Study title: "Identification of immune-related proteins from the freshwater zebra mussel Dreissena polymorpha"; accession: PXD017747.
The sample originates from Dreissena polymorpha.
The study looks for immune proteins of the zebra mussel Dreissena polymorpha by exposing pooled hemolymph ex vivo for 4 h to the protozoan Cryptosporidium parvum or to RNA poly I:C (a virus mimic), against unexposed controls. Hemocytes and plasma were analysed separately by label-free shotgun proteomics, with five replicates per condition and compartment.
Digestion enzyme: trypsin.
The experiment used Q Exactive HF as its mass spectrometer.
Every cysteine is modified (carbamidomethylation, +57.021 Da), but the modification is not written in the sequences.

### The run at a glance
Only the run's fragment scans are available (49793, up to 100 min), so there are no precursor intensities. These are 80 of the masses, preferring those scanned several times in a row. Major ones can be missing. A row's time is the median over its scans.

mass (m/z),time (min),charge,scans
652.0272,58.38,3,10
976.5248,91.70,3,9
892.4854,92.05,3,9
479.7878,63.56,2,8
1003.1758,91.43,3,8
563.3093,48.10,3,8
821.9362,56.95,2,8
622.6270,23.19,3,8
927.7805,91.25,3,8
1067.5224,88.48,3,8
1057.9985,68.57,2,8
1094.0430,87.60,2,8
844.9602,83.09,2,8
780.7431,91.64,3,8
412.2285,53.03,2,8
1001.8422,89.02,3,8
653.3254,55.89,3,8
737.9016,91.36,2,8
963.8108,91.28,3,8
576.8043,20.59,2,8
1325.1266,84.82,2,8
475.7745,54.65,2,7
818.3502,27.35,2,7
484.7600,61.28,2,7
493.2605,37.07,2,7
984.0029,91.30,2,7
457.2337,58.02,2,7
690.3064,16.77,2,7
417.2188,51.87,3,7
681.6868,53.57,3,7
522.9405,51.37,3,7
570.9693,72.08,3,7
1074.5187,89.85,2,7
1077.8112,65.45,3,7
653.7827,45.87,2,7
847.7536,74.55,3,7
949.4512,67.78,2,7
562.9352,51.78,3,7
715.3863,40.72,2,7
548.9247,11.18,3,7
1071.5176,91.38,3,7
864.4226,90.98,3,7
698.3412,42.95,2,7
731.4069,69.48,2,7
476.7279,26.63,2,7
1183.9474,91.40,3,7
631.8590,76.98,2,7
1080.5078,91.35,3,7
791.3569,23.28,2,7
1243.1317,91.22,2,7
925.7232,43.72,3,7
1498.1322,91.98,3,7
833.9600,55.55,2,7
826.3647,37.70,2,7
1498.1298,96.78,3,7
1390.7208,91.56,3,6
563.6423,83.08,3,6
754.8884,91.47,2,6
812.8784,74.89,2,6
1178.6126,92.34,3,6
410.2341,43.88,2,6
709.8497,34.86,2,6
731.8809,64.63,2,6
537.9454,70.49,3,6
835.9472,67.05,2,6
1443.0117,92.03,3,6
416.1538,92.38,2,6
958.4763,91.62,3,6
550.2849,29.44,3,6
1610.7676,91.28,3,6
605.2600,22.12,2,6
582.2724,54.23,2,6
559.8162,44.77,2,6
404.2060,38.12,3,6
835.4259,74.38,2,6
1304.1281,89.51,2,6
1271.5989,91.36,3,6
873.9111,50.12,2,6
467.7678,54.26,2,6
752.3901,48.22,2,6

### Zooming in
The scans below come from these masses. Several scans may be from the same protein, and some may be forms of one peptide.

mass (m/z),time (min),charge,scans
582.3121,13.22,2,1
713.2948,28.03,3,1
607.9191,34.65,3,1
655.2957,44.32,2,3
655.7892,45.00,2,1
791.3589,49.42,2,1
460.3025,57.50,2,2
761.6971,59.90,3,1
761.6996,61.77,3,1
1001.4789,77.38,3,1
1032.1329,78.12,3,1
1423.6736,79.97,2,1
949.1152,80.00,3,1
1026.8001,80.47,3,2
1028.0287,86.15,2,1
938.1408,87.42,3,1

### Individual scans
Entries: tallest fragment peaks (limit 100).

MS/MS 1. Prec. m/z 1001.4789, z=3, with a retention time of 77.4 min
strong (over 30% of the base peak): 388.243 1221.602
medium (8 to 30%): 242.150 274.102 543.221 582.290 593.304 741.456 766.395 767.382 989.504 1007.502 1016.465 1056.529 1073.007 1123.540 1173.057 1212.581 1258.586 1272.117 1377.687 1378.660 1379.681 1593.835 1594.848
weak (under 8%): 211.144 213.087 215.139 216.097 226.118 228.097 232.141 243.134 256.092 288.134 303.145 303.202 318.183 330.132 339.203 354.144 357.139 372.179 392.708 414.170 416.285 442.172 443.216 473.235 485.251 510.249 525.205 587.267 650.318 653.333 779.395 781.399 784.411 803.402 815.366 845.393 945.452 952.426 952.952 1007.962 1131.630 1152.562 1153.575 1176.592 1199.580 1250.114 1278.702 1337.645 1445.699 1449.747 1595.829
Candidates:
1. DGTWTPVTLQCTELTCGALNPPSN(deam)GRR (confidence 0.90)
Fragment matches: 215.139 = int TL, 242.150 = int LQ, 243.134 = int EL, 256.092 = b3-H2O, 274.102 = b3, 288.134 = int TW, 357.139 = int PSN(deam)G, 388.243 = y3, 392.708 = y7^2, 442.172 = b4-H2O, 543.221 = b5-H2O, 650.318 = y12^2, 766.395 = y7-H2O, 767.382 = y7-NH3, 784.411 = y7, 952.426 = y17^2, 1007.962 = y18-NH3^2, 1016.465 = y18^2, 1073.007 = y19^2, 1123.540 = y20^2, 1173.057 = y21^2, 1212.581 = y22-H2O^2, 1221.602 = y22^2, 1272.117 = y23^2

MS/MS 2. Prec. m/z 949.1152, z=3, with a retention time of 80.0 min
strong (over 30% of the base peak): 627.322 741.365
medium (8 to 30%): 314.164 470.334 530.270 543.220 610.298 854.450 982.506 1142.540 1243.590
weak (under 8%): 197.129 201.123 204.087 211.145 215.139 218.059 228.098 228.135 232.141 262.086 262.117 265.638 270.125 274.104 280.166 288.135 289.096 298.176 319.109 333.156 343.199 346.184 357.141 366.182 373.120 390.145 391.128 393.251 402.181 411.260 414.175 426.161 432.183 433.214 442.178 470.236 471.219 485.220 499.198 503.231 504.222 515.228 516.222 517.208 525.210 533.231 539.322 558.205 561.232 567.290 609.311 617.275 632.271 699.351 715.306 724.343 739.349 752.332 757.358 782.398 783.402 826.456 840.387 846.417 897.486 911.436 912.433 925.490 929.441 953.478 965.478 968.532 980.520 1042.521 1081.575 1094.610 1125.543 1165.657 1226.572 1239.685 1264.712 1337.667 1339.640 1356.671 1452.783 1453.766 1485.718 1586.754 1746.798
Relative to scan 1, this peptide measures about 157.09 Da lighter. Shared peaks include that scan's b3. Moved by the same mass, divided by the ion's charge: scan 1's y7 to 627.322 (y6 here), y7^2 to 314.164 (y6^2 here).
Candidates:
1. DGTWTPVTLQCTELTCGALNPPSNGR (confidence 0.99)
Fragment matches: 197.129 = int PV, 201.123 = int VT, 215.139 = int TL, 218.059 = int CG, 228.135 = int LN, 232.141 = y2, 262.086 = int CT, 265.638 = y5^2, 270.125 = int TW-H2O, 274.104 = b3, 280.166 = int TPV-H2O, 288.135 = int TW, 289.096 = int QC, 298.176 = int TPV, 314.164 = y6^2, 319.109 = int TCG, 343.199 = int TLQ, 346.184 = y3, 373.120 = int CTE-H2O, 390.145 = int QCT, 391.128 = int CTE, 402.181 = int LQC, 411.260 = int PVTL, 433.214 = y4, 442.178 = b4-H2O, 503.231 = int TLQC, 530.270 = y5, 539.322 = int PVTLQ, 543.220 = b5-H2O, 561.232 = b5, 609.311 = y6-H2O, 610.298 = y6-NH3, 627.322 = y6, 699.351 = int PVTLQC, 724.343 = y7-NH3, 739.349 = b7-H2O, 741.365 = y7, 757.358 = b7, 840.387 = b8-H2O, 854.450 = y8, 925.490 = y9, 953.478 = b9-H2O, 965.478 = y10-NH3, 982.506 = y10, 1142.540 = y11, 1226.572 = y12-NH3, 1243.590 = y12, 1339.640 = y13-NH3, 1356.671 = y13, 1485.718 = y14, 1586.754 = y15, 1746.798 = y16

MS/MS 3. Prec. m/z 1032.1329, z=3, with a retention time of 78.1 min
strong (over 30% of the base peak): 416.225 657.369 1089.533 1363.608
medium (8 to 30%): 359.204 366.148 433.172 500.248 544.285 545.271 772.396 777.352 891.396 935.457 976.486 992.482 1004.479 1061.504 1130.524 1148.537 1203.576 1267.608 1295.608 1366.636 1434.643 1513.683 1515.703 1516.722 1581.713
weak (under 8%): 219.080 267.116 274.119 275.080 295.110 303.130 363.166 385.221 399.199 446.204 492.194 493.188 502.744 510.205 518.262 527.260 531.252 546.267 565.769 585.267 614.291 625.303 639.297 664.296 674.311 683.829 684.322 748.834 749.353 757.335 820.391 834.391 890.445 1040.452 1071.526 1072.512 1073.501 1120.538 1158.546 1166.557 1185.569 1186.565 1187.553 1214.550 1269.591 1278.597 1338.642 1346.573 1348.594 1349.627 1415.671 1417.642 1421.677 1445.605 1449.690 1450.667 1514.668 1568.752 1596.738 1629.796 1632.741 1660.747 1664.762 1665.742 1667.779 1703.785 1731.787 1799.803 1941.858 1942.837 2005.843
Candidates:
1. RLDDNYNIGSFAM(ox)FACNPGYDLQGPSR (confidence 0.99)
Fragment matches: 219.080 = int AM(ox), 267.116 = int M(ox)F-CO, 275.080 = int CN, 295.110 = int M(ox)F, 359.204 = y3, 363.166 = int GSFA, 366.148 = int FAM(ox), 385.221 = b3, 399.199 = y4-NH3, 416.225 = y4, 433.172 = int PGYD, 446.204 = b7^2, 493.188 = int FACN, 500.248 = b4, 502.744 = b8^2, 527.260 = y5-NH3, 531.252 = b9^2, 544.285 = y5, 545.271 = y10^2, 565.769 = b10-H2O^2, 614.291 = b5, 639.297 = b11-H2O^2, 657.369 = y6, 674.311 = int PGYDLQ, 683.829 = b12^2, 748.834 = b13-NH3^2, 757.335 = b13^2, 772.396 = y7, 777.352 = b6, 891.396 = b7, 935.457 = y8, 976.486 = a8, 992.482 = y9, 1004.479 = b8, 1061.504 = b9, 1071.526 = y10-H2O, 1072.512 = y10-NH3, 1089.533 = y10, 1120.538 = a10, 1130.524 = b10-H2O, 1148.537 = b10, 1185.569 = y11-H2O, 1203.576 = y11, 1267.608 = a11, 1295.608 = b11, 1338.642 = a12, 1346.573 = y12-NH3, 1349.627 = b12-NH3, 1363.608 = y12, 1366.636 = b12, 1434.643 = y13, 1513.683 = b13, 1581.713 = y14, 1596.738 = b14-CH4SO, 1632.741 = a14, 1660.747 = b14, 1664.762 = y15-CH4SO, 1667.779 = b15-CH4SO, 1703.785 = a15, 1731.787 = b15, 1799.803 = y16, 1941.858 = b17-CH4SO, 2005.843 = b17

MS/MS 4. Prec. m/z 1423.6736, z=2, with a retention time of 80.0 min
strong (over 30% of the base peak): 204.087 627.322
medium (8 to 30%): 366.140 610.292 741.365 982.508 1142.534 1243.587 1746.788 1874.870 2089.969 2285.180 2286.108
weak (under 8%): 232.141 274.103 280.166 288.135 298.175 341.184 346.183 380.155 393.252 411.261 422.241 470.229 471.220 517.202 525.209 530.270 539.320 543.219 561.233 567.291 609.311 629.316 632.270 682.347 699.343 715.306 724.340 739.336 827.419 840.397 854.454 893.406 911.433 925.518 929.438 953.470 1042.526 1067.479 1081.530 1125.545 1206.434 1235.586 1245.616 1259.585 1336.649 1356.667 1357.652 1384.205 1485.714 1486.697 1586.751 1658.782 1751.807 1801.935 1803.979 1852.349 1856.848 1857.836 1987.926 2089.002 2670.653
Candidates:
1. DGTWTPVTLQCTELTCGALNPPSNGR selected as M+1 (confidence 0.99)
Fragment matches: 232.141 = y2, 274.103 = b3, 280.166 = int TPV-H2O, 288.135 = int TW, 298.175 = int TPV, 346.183 = y3, 411.261 = int PVTL, 422.241 = int LNPP, 530.270 = y5, 539.320 = int PVTLQ, 543.219 = b5-H2O, 561.233 = b5, 609.311 = y6-H2O, 610.292 = y6-NH3, 627.322 = y6, 724.340 = y7-NH3, 739.336 = b7-H2O, 741.365 = y7, 840.397 = b8-H2O, 854.454 = y8, 953.470 = b9-H2O, 982.508 = y10, 1081.530 = b10-H2O, 1142.534 = y11, 1243.587 = y12, 1259.585 = b11, 1356.667 = y13, 1485.714 = y14, 1586.751 = y15, 1746.788 = y16, 1856.848 = y17-H2O, 1857.836 = y17-NH3, 1874.870 = y17, 1987.926 = y18, 2089.002 = y19

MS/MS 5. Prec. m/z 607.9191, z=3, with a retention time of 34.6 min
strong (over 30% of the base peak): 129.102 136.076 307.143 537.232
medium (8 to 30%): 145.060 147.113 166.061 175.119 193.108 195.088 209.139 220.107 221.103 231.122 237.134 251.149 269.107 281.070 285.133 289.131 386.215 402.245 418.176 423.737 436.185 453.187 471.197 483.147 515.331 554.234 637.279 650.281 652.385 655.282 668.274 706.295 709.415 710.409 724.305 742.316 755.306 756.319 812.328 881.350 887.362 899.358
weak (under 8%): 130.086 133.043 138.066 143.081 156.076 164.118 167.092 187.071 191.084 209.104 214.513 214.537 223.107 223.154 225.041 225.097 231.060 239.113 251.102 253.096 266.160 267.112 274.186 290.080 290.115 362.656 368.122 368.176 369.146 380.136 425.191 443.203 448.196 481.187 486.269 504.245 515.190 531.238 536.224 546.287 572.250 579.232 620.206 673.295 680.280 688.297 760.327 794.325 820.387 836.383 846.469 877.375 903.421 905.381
Candidates:
1. EGFHTTSYSGSMTECK (confidence 0.99)
Fragment matches: 129.102 = y1-H2O, 130.086 = y1-NH3, 133.043 = immonium C(cam), 136.076 = immonium Y, 145.060 = int SG, 147.113 = y1, 187.071 = b2, 221.103 = int HT-H2O, 223.107 = int SY-CO, 239.113 = int HT, 251.102 = int SY, 285.133 = int FH, 289.131 = y2-H2O, 290.080 = int EC, 290.115 = y2-NH3, 307.143 = y2, 418.176 = y3-H2O, 436.185 = y3, 443.203 = a4, 453.187 = b4-H2O, 471.197 = b4, 537.232 = y4, 554.234 = b5-H2O, 572.250 = b5, 655.282 = b6-H2O, 668.274 = y5, 673.295 = b6, 742.316 = b7-H2O, 755.306 = y6, 760.327 = b7, 812.328 = y7, 881.350 = y8-H2O, 899.358 = y8, 905.381 = b8-H2O

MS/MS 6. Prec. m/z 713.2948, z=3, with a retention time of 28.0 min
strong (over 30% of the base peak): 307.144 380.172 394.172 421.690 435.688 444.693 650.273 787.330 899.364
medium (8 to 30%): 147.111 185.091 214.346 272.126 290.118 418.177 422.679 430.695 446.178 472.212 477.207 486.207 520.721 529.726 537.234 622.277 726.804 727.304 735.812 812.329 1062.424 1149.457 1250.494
Against scan 5, this peptide measures about 316.13 Da heavier. The peaks in common include that scan's y1, y2, y4, y7 and y8. Moved by the same mass: that scan's b4 to 787.330 (b6 here).
Candidates:
1. CREGFHTTSYSGSMTECK (confidence 0.99)
Fragment matches: 147.111 = y1, 290.118 = y2-NH3, 307.144 = y2, 394.172 = b6^2, 418.177 = y3-H2O, 435.688 = b7-H2O^2, 444.693 = b7^2, 446.178 = b3, 486.207 = b8-H2O^2, 529.726 = b9-H2O^2, 537.234 = y4, 622.277 = a5, 650.273 = b5, 726.804 = b13-H2O^2, 727.304 = b13-NH3^2, 735.812 = b13^2, 787.330 = b6, 812.329 = y7, 899.364 = y8, 1062.424 = y9, 1149.457 = y10, 1250.494 = y11

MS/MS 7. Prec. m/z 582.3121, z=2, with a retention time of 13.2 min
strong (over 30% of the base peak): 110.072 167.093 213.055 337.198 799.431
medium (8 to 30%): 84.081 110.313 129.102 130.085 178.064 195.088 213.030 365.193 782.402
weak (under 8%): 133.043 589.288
Candidates:
1. VAGHPLAQNEK (confidence 0.60)
Fragment matches: 84.081 = immonium K-NH3, 110.072 = immonium H, 129.102 = y1-H2O, 130.085 = y1-NH3, 167.093 = int GH-CO, 195.088 = int GH, 337.198 = a4, 365.193 = b4, 589.288 = y5, 782.402 = y7-NH3, 799.431 = y7

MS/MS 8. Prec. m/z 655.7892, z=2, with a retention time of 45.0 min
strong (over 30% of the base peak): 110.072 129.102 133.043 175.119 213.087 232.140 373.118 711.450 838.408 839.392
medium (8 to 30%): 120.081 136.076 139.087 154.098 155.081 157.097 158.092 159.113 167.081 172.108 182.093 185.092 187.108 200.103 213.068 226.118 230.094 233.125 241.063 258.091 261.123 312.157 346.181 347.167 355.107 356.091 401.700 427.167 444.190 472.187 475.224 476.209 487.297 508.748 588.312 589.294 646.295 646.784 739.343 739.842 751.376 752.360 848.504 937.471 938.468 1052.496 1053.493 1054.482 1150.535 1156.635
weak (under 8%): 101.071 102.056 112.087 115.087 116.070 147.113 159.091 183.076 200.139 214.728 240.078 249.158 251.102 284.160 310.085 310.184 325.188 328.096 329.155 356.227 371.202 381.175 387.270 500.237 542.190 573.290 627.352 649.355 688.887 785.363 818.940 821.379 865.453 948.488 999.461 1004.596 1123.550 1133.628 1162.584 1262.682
Candidates:
1. CPDVSYIEN(deam)GR (confidence 0.98)
Fragment matches: 102.056 = immonium E, 112.087 = immonium R-NH3, 133.043 = a1, 136.076 = immonium Y, 158.092 = y1-NH3, 175.119 = y1, 230.094 = a2, 232.140 = y2, 240.078 = b2-H2O, 258.091 = b2, 312.157 = int PDV, 329.155 = y3-H2O, 347.167 = y3, 355.107 = b3-H2O, 373.118 = b3, 444.190 = a4, 472.187 = b4, 476.209 = y4, 589.294 = y5, 646.784 = parent-H2O^2, 752.360 = y6, 821.379 = y7-H2O, 839.392 = y7, 1053.493 = y9, 1150.535 = y10

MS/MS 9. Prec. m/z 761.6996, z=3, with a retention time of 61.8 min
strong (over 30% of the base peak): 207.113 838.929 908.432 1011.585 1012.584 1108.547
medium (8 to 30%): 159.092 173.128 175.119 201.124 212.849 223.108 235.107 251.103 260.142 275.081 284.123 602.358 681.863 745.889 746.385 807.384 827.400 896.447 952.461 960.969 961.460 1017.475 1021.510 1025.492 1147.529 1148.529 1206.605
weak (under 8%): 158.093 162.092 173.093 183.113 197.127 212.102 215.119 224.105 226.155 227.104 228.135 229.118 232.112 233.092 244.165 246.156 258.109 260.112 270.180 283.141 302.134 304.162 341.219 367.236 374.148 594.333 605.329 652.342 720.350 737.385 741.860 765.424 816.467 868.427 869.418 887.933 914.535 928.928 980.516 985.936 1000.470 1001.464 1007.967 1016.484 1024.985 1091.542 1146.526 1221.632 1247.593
Candidates:
1. SFQEN(deam)WQRPENTYQSVIR (confidence 0.99)
Fragment matches: 158.093 = y1-NH3, 159.092 = immonium W, 175.119 = y1, 207.113 = a2, 235.107 = b2, 602.358 = y5, 681.863 = y11^2, 737.385 = y12-NH3^2, 745.889 = y12^2, 746.385 = y12^2 isotope, 765.424 = y6, 838.929 = y13^2, 887.933 = y14-NH3^2, 896.447 = y14^2, 952.461 = y15-NH3^2, 960.969 = y15^2, 980.516 = y8, 1016.484 = y16-NH3^2, 1024.985 = y16^2, 1091.542 = y9-H2O, 1206.605 = y10

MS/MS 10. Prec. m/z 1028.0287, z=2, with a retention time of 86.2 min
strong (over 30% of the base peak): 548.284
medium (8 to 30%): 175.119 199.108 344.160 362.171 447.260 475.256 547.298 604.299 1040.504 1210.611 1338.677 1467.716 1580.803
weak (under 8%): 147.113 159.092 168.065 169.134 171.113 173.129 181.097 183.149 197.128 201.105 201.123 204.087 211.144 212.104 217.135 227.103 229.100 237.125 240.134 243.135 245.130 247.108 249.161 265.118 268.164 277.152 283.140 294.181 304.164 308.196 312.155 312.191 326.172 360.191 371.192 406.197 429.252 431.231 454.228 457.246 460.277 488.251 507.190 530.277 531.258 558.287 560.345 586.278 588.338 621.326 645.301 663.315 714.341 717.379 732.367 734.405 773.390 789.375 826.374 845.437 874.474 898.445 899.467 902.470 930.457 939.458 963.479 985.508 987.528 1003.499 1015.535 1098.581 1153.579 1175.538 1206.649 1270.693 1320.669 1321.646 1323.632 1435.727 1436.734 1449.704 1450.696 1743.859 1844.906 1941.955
Candidates:
1. IPTYLEQGLTLYDPFQ(deam)R (confidence 0.99)
Fragment matches: 171.113 = int GL, 175.119 = y1, 181.097 = int PT-H2O, 183.149 = a2, 199.108 = int PT, 211.144 = b2, 217.135 = int PF-CO, 237.125 = int TY-CO, 243.135 = int LE, 245.130 = int PF, 247.108 = int TY-H2O, 249.161 = int YL-CO, 265.118 = int TY, 277.152 = int YL, 294.181 = b3-H2O, 304.164 = y2, 312.191 = b3, 344.160 = int PTY-H2O, 362.171 = int PTY, 371.192 = int LEQ, 406.197 = int YLE, 447.260 = a4, 457.246 = b4-H2O, 475.256 = b4, 531.258 = y4-NH3, 548.284 = y4, 560.345 = a5, 588.338 = b5, 604.299 = int PTYLE, 645.301 = y5-H2O, 663.315 = y5, 717.379 = b6, 826.374 = y6, 845.437 = b7, 902.470 = b8, 939.458 = y7, 1015.535 = b9, 1040.504 = y8, 1098.581 = b10-H2O, 1153.579 = y9, 1210.611 = y10, 1320.669 = y11-H2O, 1321.646 = y11-NH3, 1338.677 = y11, 1449.704 = y12-H2O, 1450.696 = y12-NH3, 1467.716 = y12, 1580.803 = y13, 1743.859 = y14, 1844.906 = y15, 1941.955 = y16

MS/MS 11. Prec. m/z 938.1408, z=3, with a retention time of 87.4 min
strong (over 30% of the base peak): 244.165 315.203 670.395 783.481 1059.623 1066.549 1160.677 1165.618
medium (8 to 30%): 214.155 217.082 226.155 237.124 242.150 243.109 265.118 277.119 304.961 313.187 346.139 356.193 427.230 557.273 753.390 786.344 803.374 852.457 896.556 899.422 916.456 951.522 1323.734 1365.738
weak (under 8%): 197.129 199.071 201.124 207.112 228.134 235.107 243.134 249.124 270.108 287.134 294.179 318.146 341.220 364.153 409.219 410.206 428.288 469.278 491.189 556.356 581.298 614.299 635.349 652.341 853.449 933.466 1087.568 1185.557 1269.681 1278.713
Candidates: unassigned

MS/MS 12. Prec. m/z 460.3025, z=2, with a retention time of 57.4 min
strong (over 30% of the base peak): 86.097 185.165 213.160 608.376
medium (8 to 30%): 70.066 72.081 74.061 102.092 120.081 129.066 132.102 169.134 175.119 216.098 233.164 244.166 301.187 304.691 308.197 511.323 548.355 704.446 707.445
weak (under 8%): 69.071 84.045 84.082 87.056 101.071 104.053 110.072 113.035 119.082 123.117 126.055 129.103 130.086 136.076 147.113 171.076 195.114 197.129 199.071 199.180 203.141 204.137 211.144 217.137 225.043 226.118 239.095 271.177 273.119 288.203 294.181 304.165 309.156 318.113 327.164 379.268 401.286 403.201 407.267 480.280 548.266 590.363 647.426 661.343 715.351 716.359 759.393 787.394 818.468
Candidates:
1. IVVPPLPGK (confidence 0.99)
Fragment matches: 70.066 = immonium P, 72.081 = immonium V, 84.082 = immonium K-NH3, 86.097 = immonium L/I, 129.103 = y1-H2O, 130.086 = y1-NH3, 147.113 = y1, 169.134 = int VP-CO, 185.165 = a2, 195.114 = int PP, 197.129 = int VP, 204.137 = y2, 211.144 = int PL, 213.160 = b2, 294.181 = int VPP, 301.187 = y3, 304.691 = y6^2, 308.197 = int PPL, 407.267 = int VPPL, 511.323 = y5, 608.376 = y6, 707.445 = y7

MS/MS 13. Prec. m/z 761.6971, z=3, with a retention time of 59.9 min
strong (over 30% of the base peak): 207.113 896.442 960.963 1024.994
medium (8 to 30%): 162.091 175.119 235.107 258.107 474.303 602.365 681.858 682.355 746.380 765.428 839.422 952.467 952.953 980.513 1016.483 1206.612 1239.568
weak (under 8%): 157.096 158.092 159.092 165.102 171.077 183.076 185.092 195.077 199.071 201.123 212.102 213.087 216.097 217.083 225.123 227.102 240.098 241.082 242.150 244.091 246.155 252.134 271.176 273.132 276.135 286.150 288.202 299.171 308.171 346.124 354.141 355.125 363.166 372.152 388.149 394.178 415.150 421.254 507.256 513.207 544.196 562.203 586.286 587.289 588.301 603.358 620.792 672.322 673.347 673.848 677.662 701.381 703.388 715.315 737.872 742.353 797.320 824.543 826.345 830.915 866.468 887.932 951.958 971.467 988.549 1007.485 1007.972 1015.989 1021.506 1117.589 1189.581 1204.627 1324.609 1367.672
The same precursor as scan 9, but 2 min earlier. A modification may sit on another residue here, which would move the fragments between the two sites. Recurring here: scan 9's y5, y6, y8, y10, y11^2, y14^2, y15^2 and y16^2.
Candidates:
1. SFQENWQ(deam)RPENTYQSVIR (confidence 0.90)
Fragment matches: 158.092 = y1-NH3, 159.092 = immonium W, 175.119 = y1, 207.113 = a2, 216.097 = int NT, 227.102 = int PE, 235.107 = b2, 240.098 = int QE-H2O, 244.091 = int EN, 258.107 = int QE, 271.176 = y2-NH3, 276.135 = int FQ, 286.150 = int Q(deam)R, 288.202 = y2, 354.141 = int QEN-H2O, 363.166 = b3, 372.152 = int QEN, 474.303 = y4, 602.365 = y5, 673.347 = y11-NH3^2, 673.848 = y11-NH3^2 isotope, 681.858 = y11^2, 682.355 = y11^2 isotope, 737.872 = y12-NH3^2, 746.380 = y12^2, 765.428 = y6, 830.915 = y13-NH3^2, 839.422 = y13^2, 866.468 = y7, 887.932 = y14-NH3^2, 896.442 = y14^2, 951.958 = y15-H2O^2, 952.467 = y15-H2O^2 isotope, 960.963 = y15^2, 980.513 = y8, 1015.989 = y16-H2O^2, 1016.483 = y16-NH3^2, 1024.994 = y16^2, 1189.581 = y10-NH3, 1206.612 = y10

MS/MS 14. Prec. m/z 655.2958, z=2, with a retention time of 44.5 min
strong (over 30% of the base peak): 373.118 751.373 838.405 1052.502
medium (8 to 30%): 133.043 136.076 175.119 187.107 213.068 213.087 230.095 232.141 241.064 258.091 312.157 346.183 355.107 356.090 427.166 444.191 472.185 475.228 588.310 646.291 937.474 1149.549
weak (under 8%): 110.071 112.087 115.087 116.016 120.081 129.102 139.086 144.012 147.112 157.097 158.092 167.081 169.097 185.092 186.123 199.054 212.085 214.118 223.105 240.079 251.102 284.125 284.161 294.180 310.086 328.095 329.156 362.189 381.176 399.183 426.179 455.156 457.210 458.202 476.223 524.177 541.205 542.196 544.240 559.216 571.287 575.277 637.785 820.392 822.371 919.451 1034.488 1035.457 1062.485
Compared with scan 8, the neutral mass is about 0.99 Da lighter. Recurring here: scan 8's b2, b3, b4, y1 and y2. Moved by the same mass: that scan's y3 to 346.183, y4 to 475.228, y5 to 588.310, y6 to 751.373, y7 to 838.405.
Candidates:
1. CPDVSYIENGR (confidence 0.99)
Fragment matches: 112.087 = immonium R-NH3, 133.043 = a1, 136.076 = immonium Y, 158.092 = y1-NH3, 169.097 = int VS-H2O, 175.119 = y1, 185.092 = int PD-CO, 187.107 = int VS, 213.087 = int PD, 223.105 = int SY-CO, 230.095 = a2, 232.141 = y2, 240.079 = b2-H2O, 251.102 = int SY, 258.091 = b2, 312.157 = int PDV, 329.156 = y3-NH3, 346.183 = y3, 355.107 = b3-H2O, 373.118 = b3, 444.191 = a4, 457.210 = y4-H2O, 458.202 = y4-NH3, 472.185 = b4, 475.228 = y4, 541.205 = b5-H2O, 559.216 = b5, 571.287 = y5-NH3, 575.277 = y10^2, 588.310 = y5, 646.291 = parent-H2O^2, 751.373 = y6, 820.392 = y7-H2O, 838.405 = y7, 937.474 = y8, 1034.488 = y9-H2O, 1052.502 = y9, 1149.549 = y10

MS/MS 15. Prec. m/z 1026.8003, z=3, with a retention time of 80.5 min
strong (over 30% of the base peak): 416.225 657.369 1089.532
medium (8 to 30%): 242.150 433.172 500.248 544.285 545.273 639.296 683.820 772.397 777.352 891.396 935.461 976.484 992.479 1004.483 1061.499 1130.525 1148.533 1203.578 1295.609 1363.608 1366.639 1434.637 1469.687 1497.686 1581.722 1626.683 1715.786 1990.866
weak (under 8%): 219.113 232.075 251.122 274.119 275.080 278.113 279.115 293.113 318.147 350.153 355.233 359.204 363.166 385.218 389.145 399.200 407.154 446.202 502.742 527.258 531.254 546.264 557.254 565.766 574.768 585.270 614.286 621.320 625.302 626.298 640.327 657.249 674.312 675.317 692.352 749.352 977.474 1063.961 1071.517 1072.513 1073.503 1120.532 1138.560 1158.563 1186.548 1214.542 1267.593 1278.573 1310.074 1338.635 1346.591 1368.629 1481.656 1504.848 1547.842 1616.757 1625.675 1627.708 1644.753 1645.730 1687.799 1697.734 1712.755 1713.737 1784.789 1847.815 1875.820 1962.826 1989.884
Compared with scan 3, this peptide measures about 16.00 Da lighter. The peaks in common include that scan's y8, y9, y10, y10^2, y11, y12, y13 and y14. Moved by the same mass, divided by the ion's charge: scan 3's b13 to 1497.686, b13^2 to 749.352, b14 to 1644.753, b15 to 1715.786.
Candidates:
1. RLDDNYNIGSFAMFACNPGYDLQGPSR (confidence 0.99)
Fragment matches: 219.113 = int FA, 232.075 = int AC, 242.150 = int LQ, 251.122 = int MF-CO, 275.080 = int CN, 278.113 = int NY, 279.115 = int MF, 318.147 = int PGY, 350.153 = int FAM, 359.204 = y3, 363.166 = int GSFA, 385.218 = b3, 399.200 = y4-NH3, 416.225 = y4, 433.172 = int PGYD, 446.202 = b7^2, 500.248 = b4, 502.742 = b8^2, 527.258 = y5-NH3, 531.254 = b9^2, 544.285 = y5, 545.273 = y10^2, 565.766 = b10-H2O^2, 574.768 = b10^2, 614.286 = b5, 639.296 = b11-H2O^2, 657.369 = y6, 674.312 = int PGYDLQ, 675.317 = b12-NH3^2, 683.820 = b12^2, 749.352 = b13^2, 772.397 = y7, 777.352 = b6, 891.396 = b7, 935.461 = y8, 976.484 = a8, 992.479 = y9, 1004.483 = b8, 1061.499 = b9, 1063.961 = b19-NH3^2, 1071.517 = y10-H2O, 1072.513 = y10-NH3, 1089.532 = y10, 1130.525 = b10-H2O, 1148.533 = b10, 1186.548 = y11-NH3, 1203.578 = y11, 1278.573 = b11-NH3, 1295.609 = b11, 1346.591 = y12-NH3, 1363.608 = y12, 1366.639 = b12, 1434.637 = y13, 1469.687 = a13, 1497.686 = b13, 1581.722 = y14, 1616.757 = a14, 1627.708 = b14-NH3, 1644.753 = b14, 1687.799 = a15, 1712.755 = y15, 1715.786 = b15, 1847.815 = a16, 1875.820 = b16

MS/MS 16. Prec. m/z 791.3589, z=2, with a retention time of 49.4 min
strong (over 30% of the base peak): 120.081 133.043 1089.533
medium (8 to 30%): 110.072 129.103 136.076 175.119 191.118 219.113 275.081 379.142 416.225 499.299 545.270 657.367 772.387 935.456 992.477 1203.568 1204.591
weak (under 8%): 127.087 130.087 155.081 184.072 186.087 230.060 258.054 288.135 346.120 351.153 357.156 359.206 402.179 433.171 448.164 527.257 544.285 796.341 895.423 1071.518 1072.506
Relative to scan 15, this peptide measures about 1496.68 Da lighter. Recurring here: that scan's y5, y6, y7, y8, y9, y10, y10^2 and y11. Shifted by that mass: scan 15's b15 to 219.113 (b2 here), b16 to 379.142 (b3 here).
Candidates:
1. FACNPGYDLQGPSR (confidence 0.99)
Fragment matches: 120.081 = immonium F, 127.087 = int PG-CO, 133.043 = immonium C(cam), 136.076 = immonium Y, 155.081 = int PG, 175.119 = y1, 186.087 = int QG, 191.118 = a2, 219.113 = b2, 275.081 = int CN, 346.120 = int ACN, 351.153 = a3, 359.206 = y3, 379.142 = b3, 416.225 = y4, 433.171 = int PGYD, 527.257 = y5-NH3, 544.285 = y5, 545.270 = y10^2, 657.367 = y6, 772.387 = y7, 935.456 = y8, 992.477 = y9, 1071.518 = y10-H2O, 1072.506 = y10-NH3, 1089.533 = y10, 1203.568 = y11

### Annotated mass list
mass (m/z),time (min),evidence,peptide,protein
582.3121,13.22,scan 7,VAGHPLAQNEK (uncertain),"Sorting nexin-3 (A0A9D4D1Z1), if the peptide is right"
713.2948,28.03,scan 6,CREGFHTTSYSGSMTECK,"Sushi, von Willebrand factor type A, EGF and pentraxin domain-containing protein 1 (A0A9D4J685)"
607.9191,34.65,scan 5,EGFHTTSYSGSMTECK,"Sushi, von Willebrand factor type A, EGF and pentraxin domain-containing protein 1 (A0A9D4J685)"
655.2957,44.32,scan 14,CPDVSYIENGR,"a variant or close relative of Sushi, von Willebrand factor type A, EGF and pentraxin domain-containing protein 1 (A0A9D4J685)"
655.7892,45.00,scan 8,CPDVSYIEN(deam)GR,"a variant or close relative of Sushi, von Willebrand factor type A, EGF and pentraxin domain-containing protein 1 (A0A9D4J685)"
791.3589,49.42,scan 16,FACNPGYDLQGPSR,"Sushi, von Willebrand factor type A, EGF and pentraxin domain-containing protein 1 (A0A9D4J685)"
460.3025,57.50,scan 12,IVVPPLPGK,Sorting nexin-3 (A0A9D4D1Z1)
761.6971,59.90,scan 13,SFQENWQ(deam)RPENTYQSVIR,"Sushi, von Willebrand factor type A, EGF and pentraxin domain-containing protein 1 (A0A9D4J685)"
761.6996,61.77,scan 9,SFQEN(deam)WQRPENTYQSVIR,"Sushi, von Willebrand factor type A, EGF and pentraxin domain-containing protein 1 (A0A9D4J685)"
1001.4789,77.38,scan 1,DGTWTPVTLQCTELTCGALNPPSN(deam)GRR,"Sushi, von Willebrand factor type A, EGF and pentraxin domain-containing protein 1 (A0A9D4J685)"
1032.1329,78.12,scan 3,RLDDNYNIGSFAM(ox)FACNPGYDLQGPSR,"Sushi, von Willebrand factor type A, EGF and pentraxin domain-containing protein 1 (A0A9D4J685)"
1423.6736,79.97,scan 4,DGTWTPVTLQCTELTCGALNPPSNGR selected as M+1,"Sushi, von Willebrand factor type A, EGF and pentraxin domain-containing protein 1 (A0A9D4J685)"
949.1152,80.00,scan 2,DGTWTPVTLQCTELTCGALNPPSNGR,"Sushi, von Willebrand factor type A, EGF and pentraxin domain-containing protein 1 (A0A9D4J685)"
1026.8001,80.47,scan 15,RLDDNYNIGSFAMFACNPGYDLQGPSR,"Sushi, von Willebrand factor type A, EGF and pentraxin domain-containing protein 1 (A0A9D4J685)"
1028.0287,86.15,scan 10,IPTYLEQGLTLYDPFQ(deam)R,"a variant or close relative of Sushi, von Willebrand factor type A, EGF and pentraxin domain-containing protein 1 (A0A9D4J685)"
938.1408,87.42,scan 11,no label,-

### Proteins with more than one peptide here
- Scans 1, 2, 3, 4, 5, 6, 8, 9, 10, 13, 14, 15 and 16: 9 peptides of Sushi, von Willebrand factor type A, EGF and pentraxin domain-containing protein 1 (DPMN_153624, A0A9D4J685) or of its close relatives.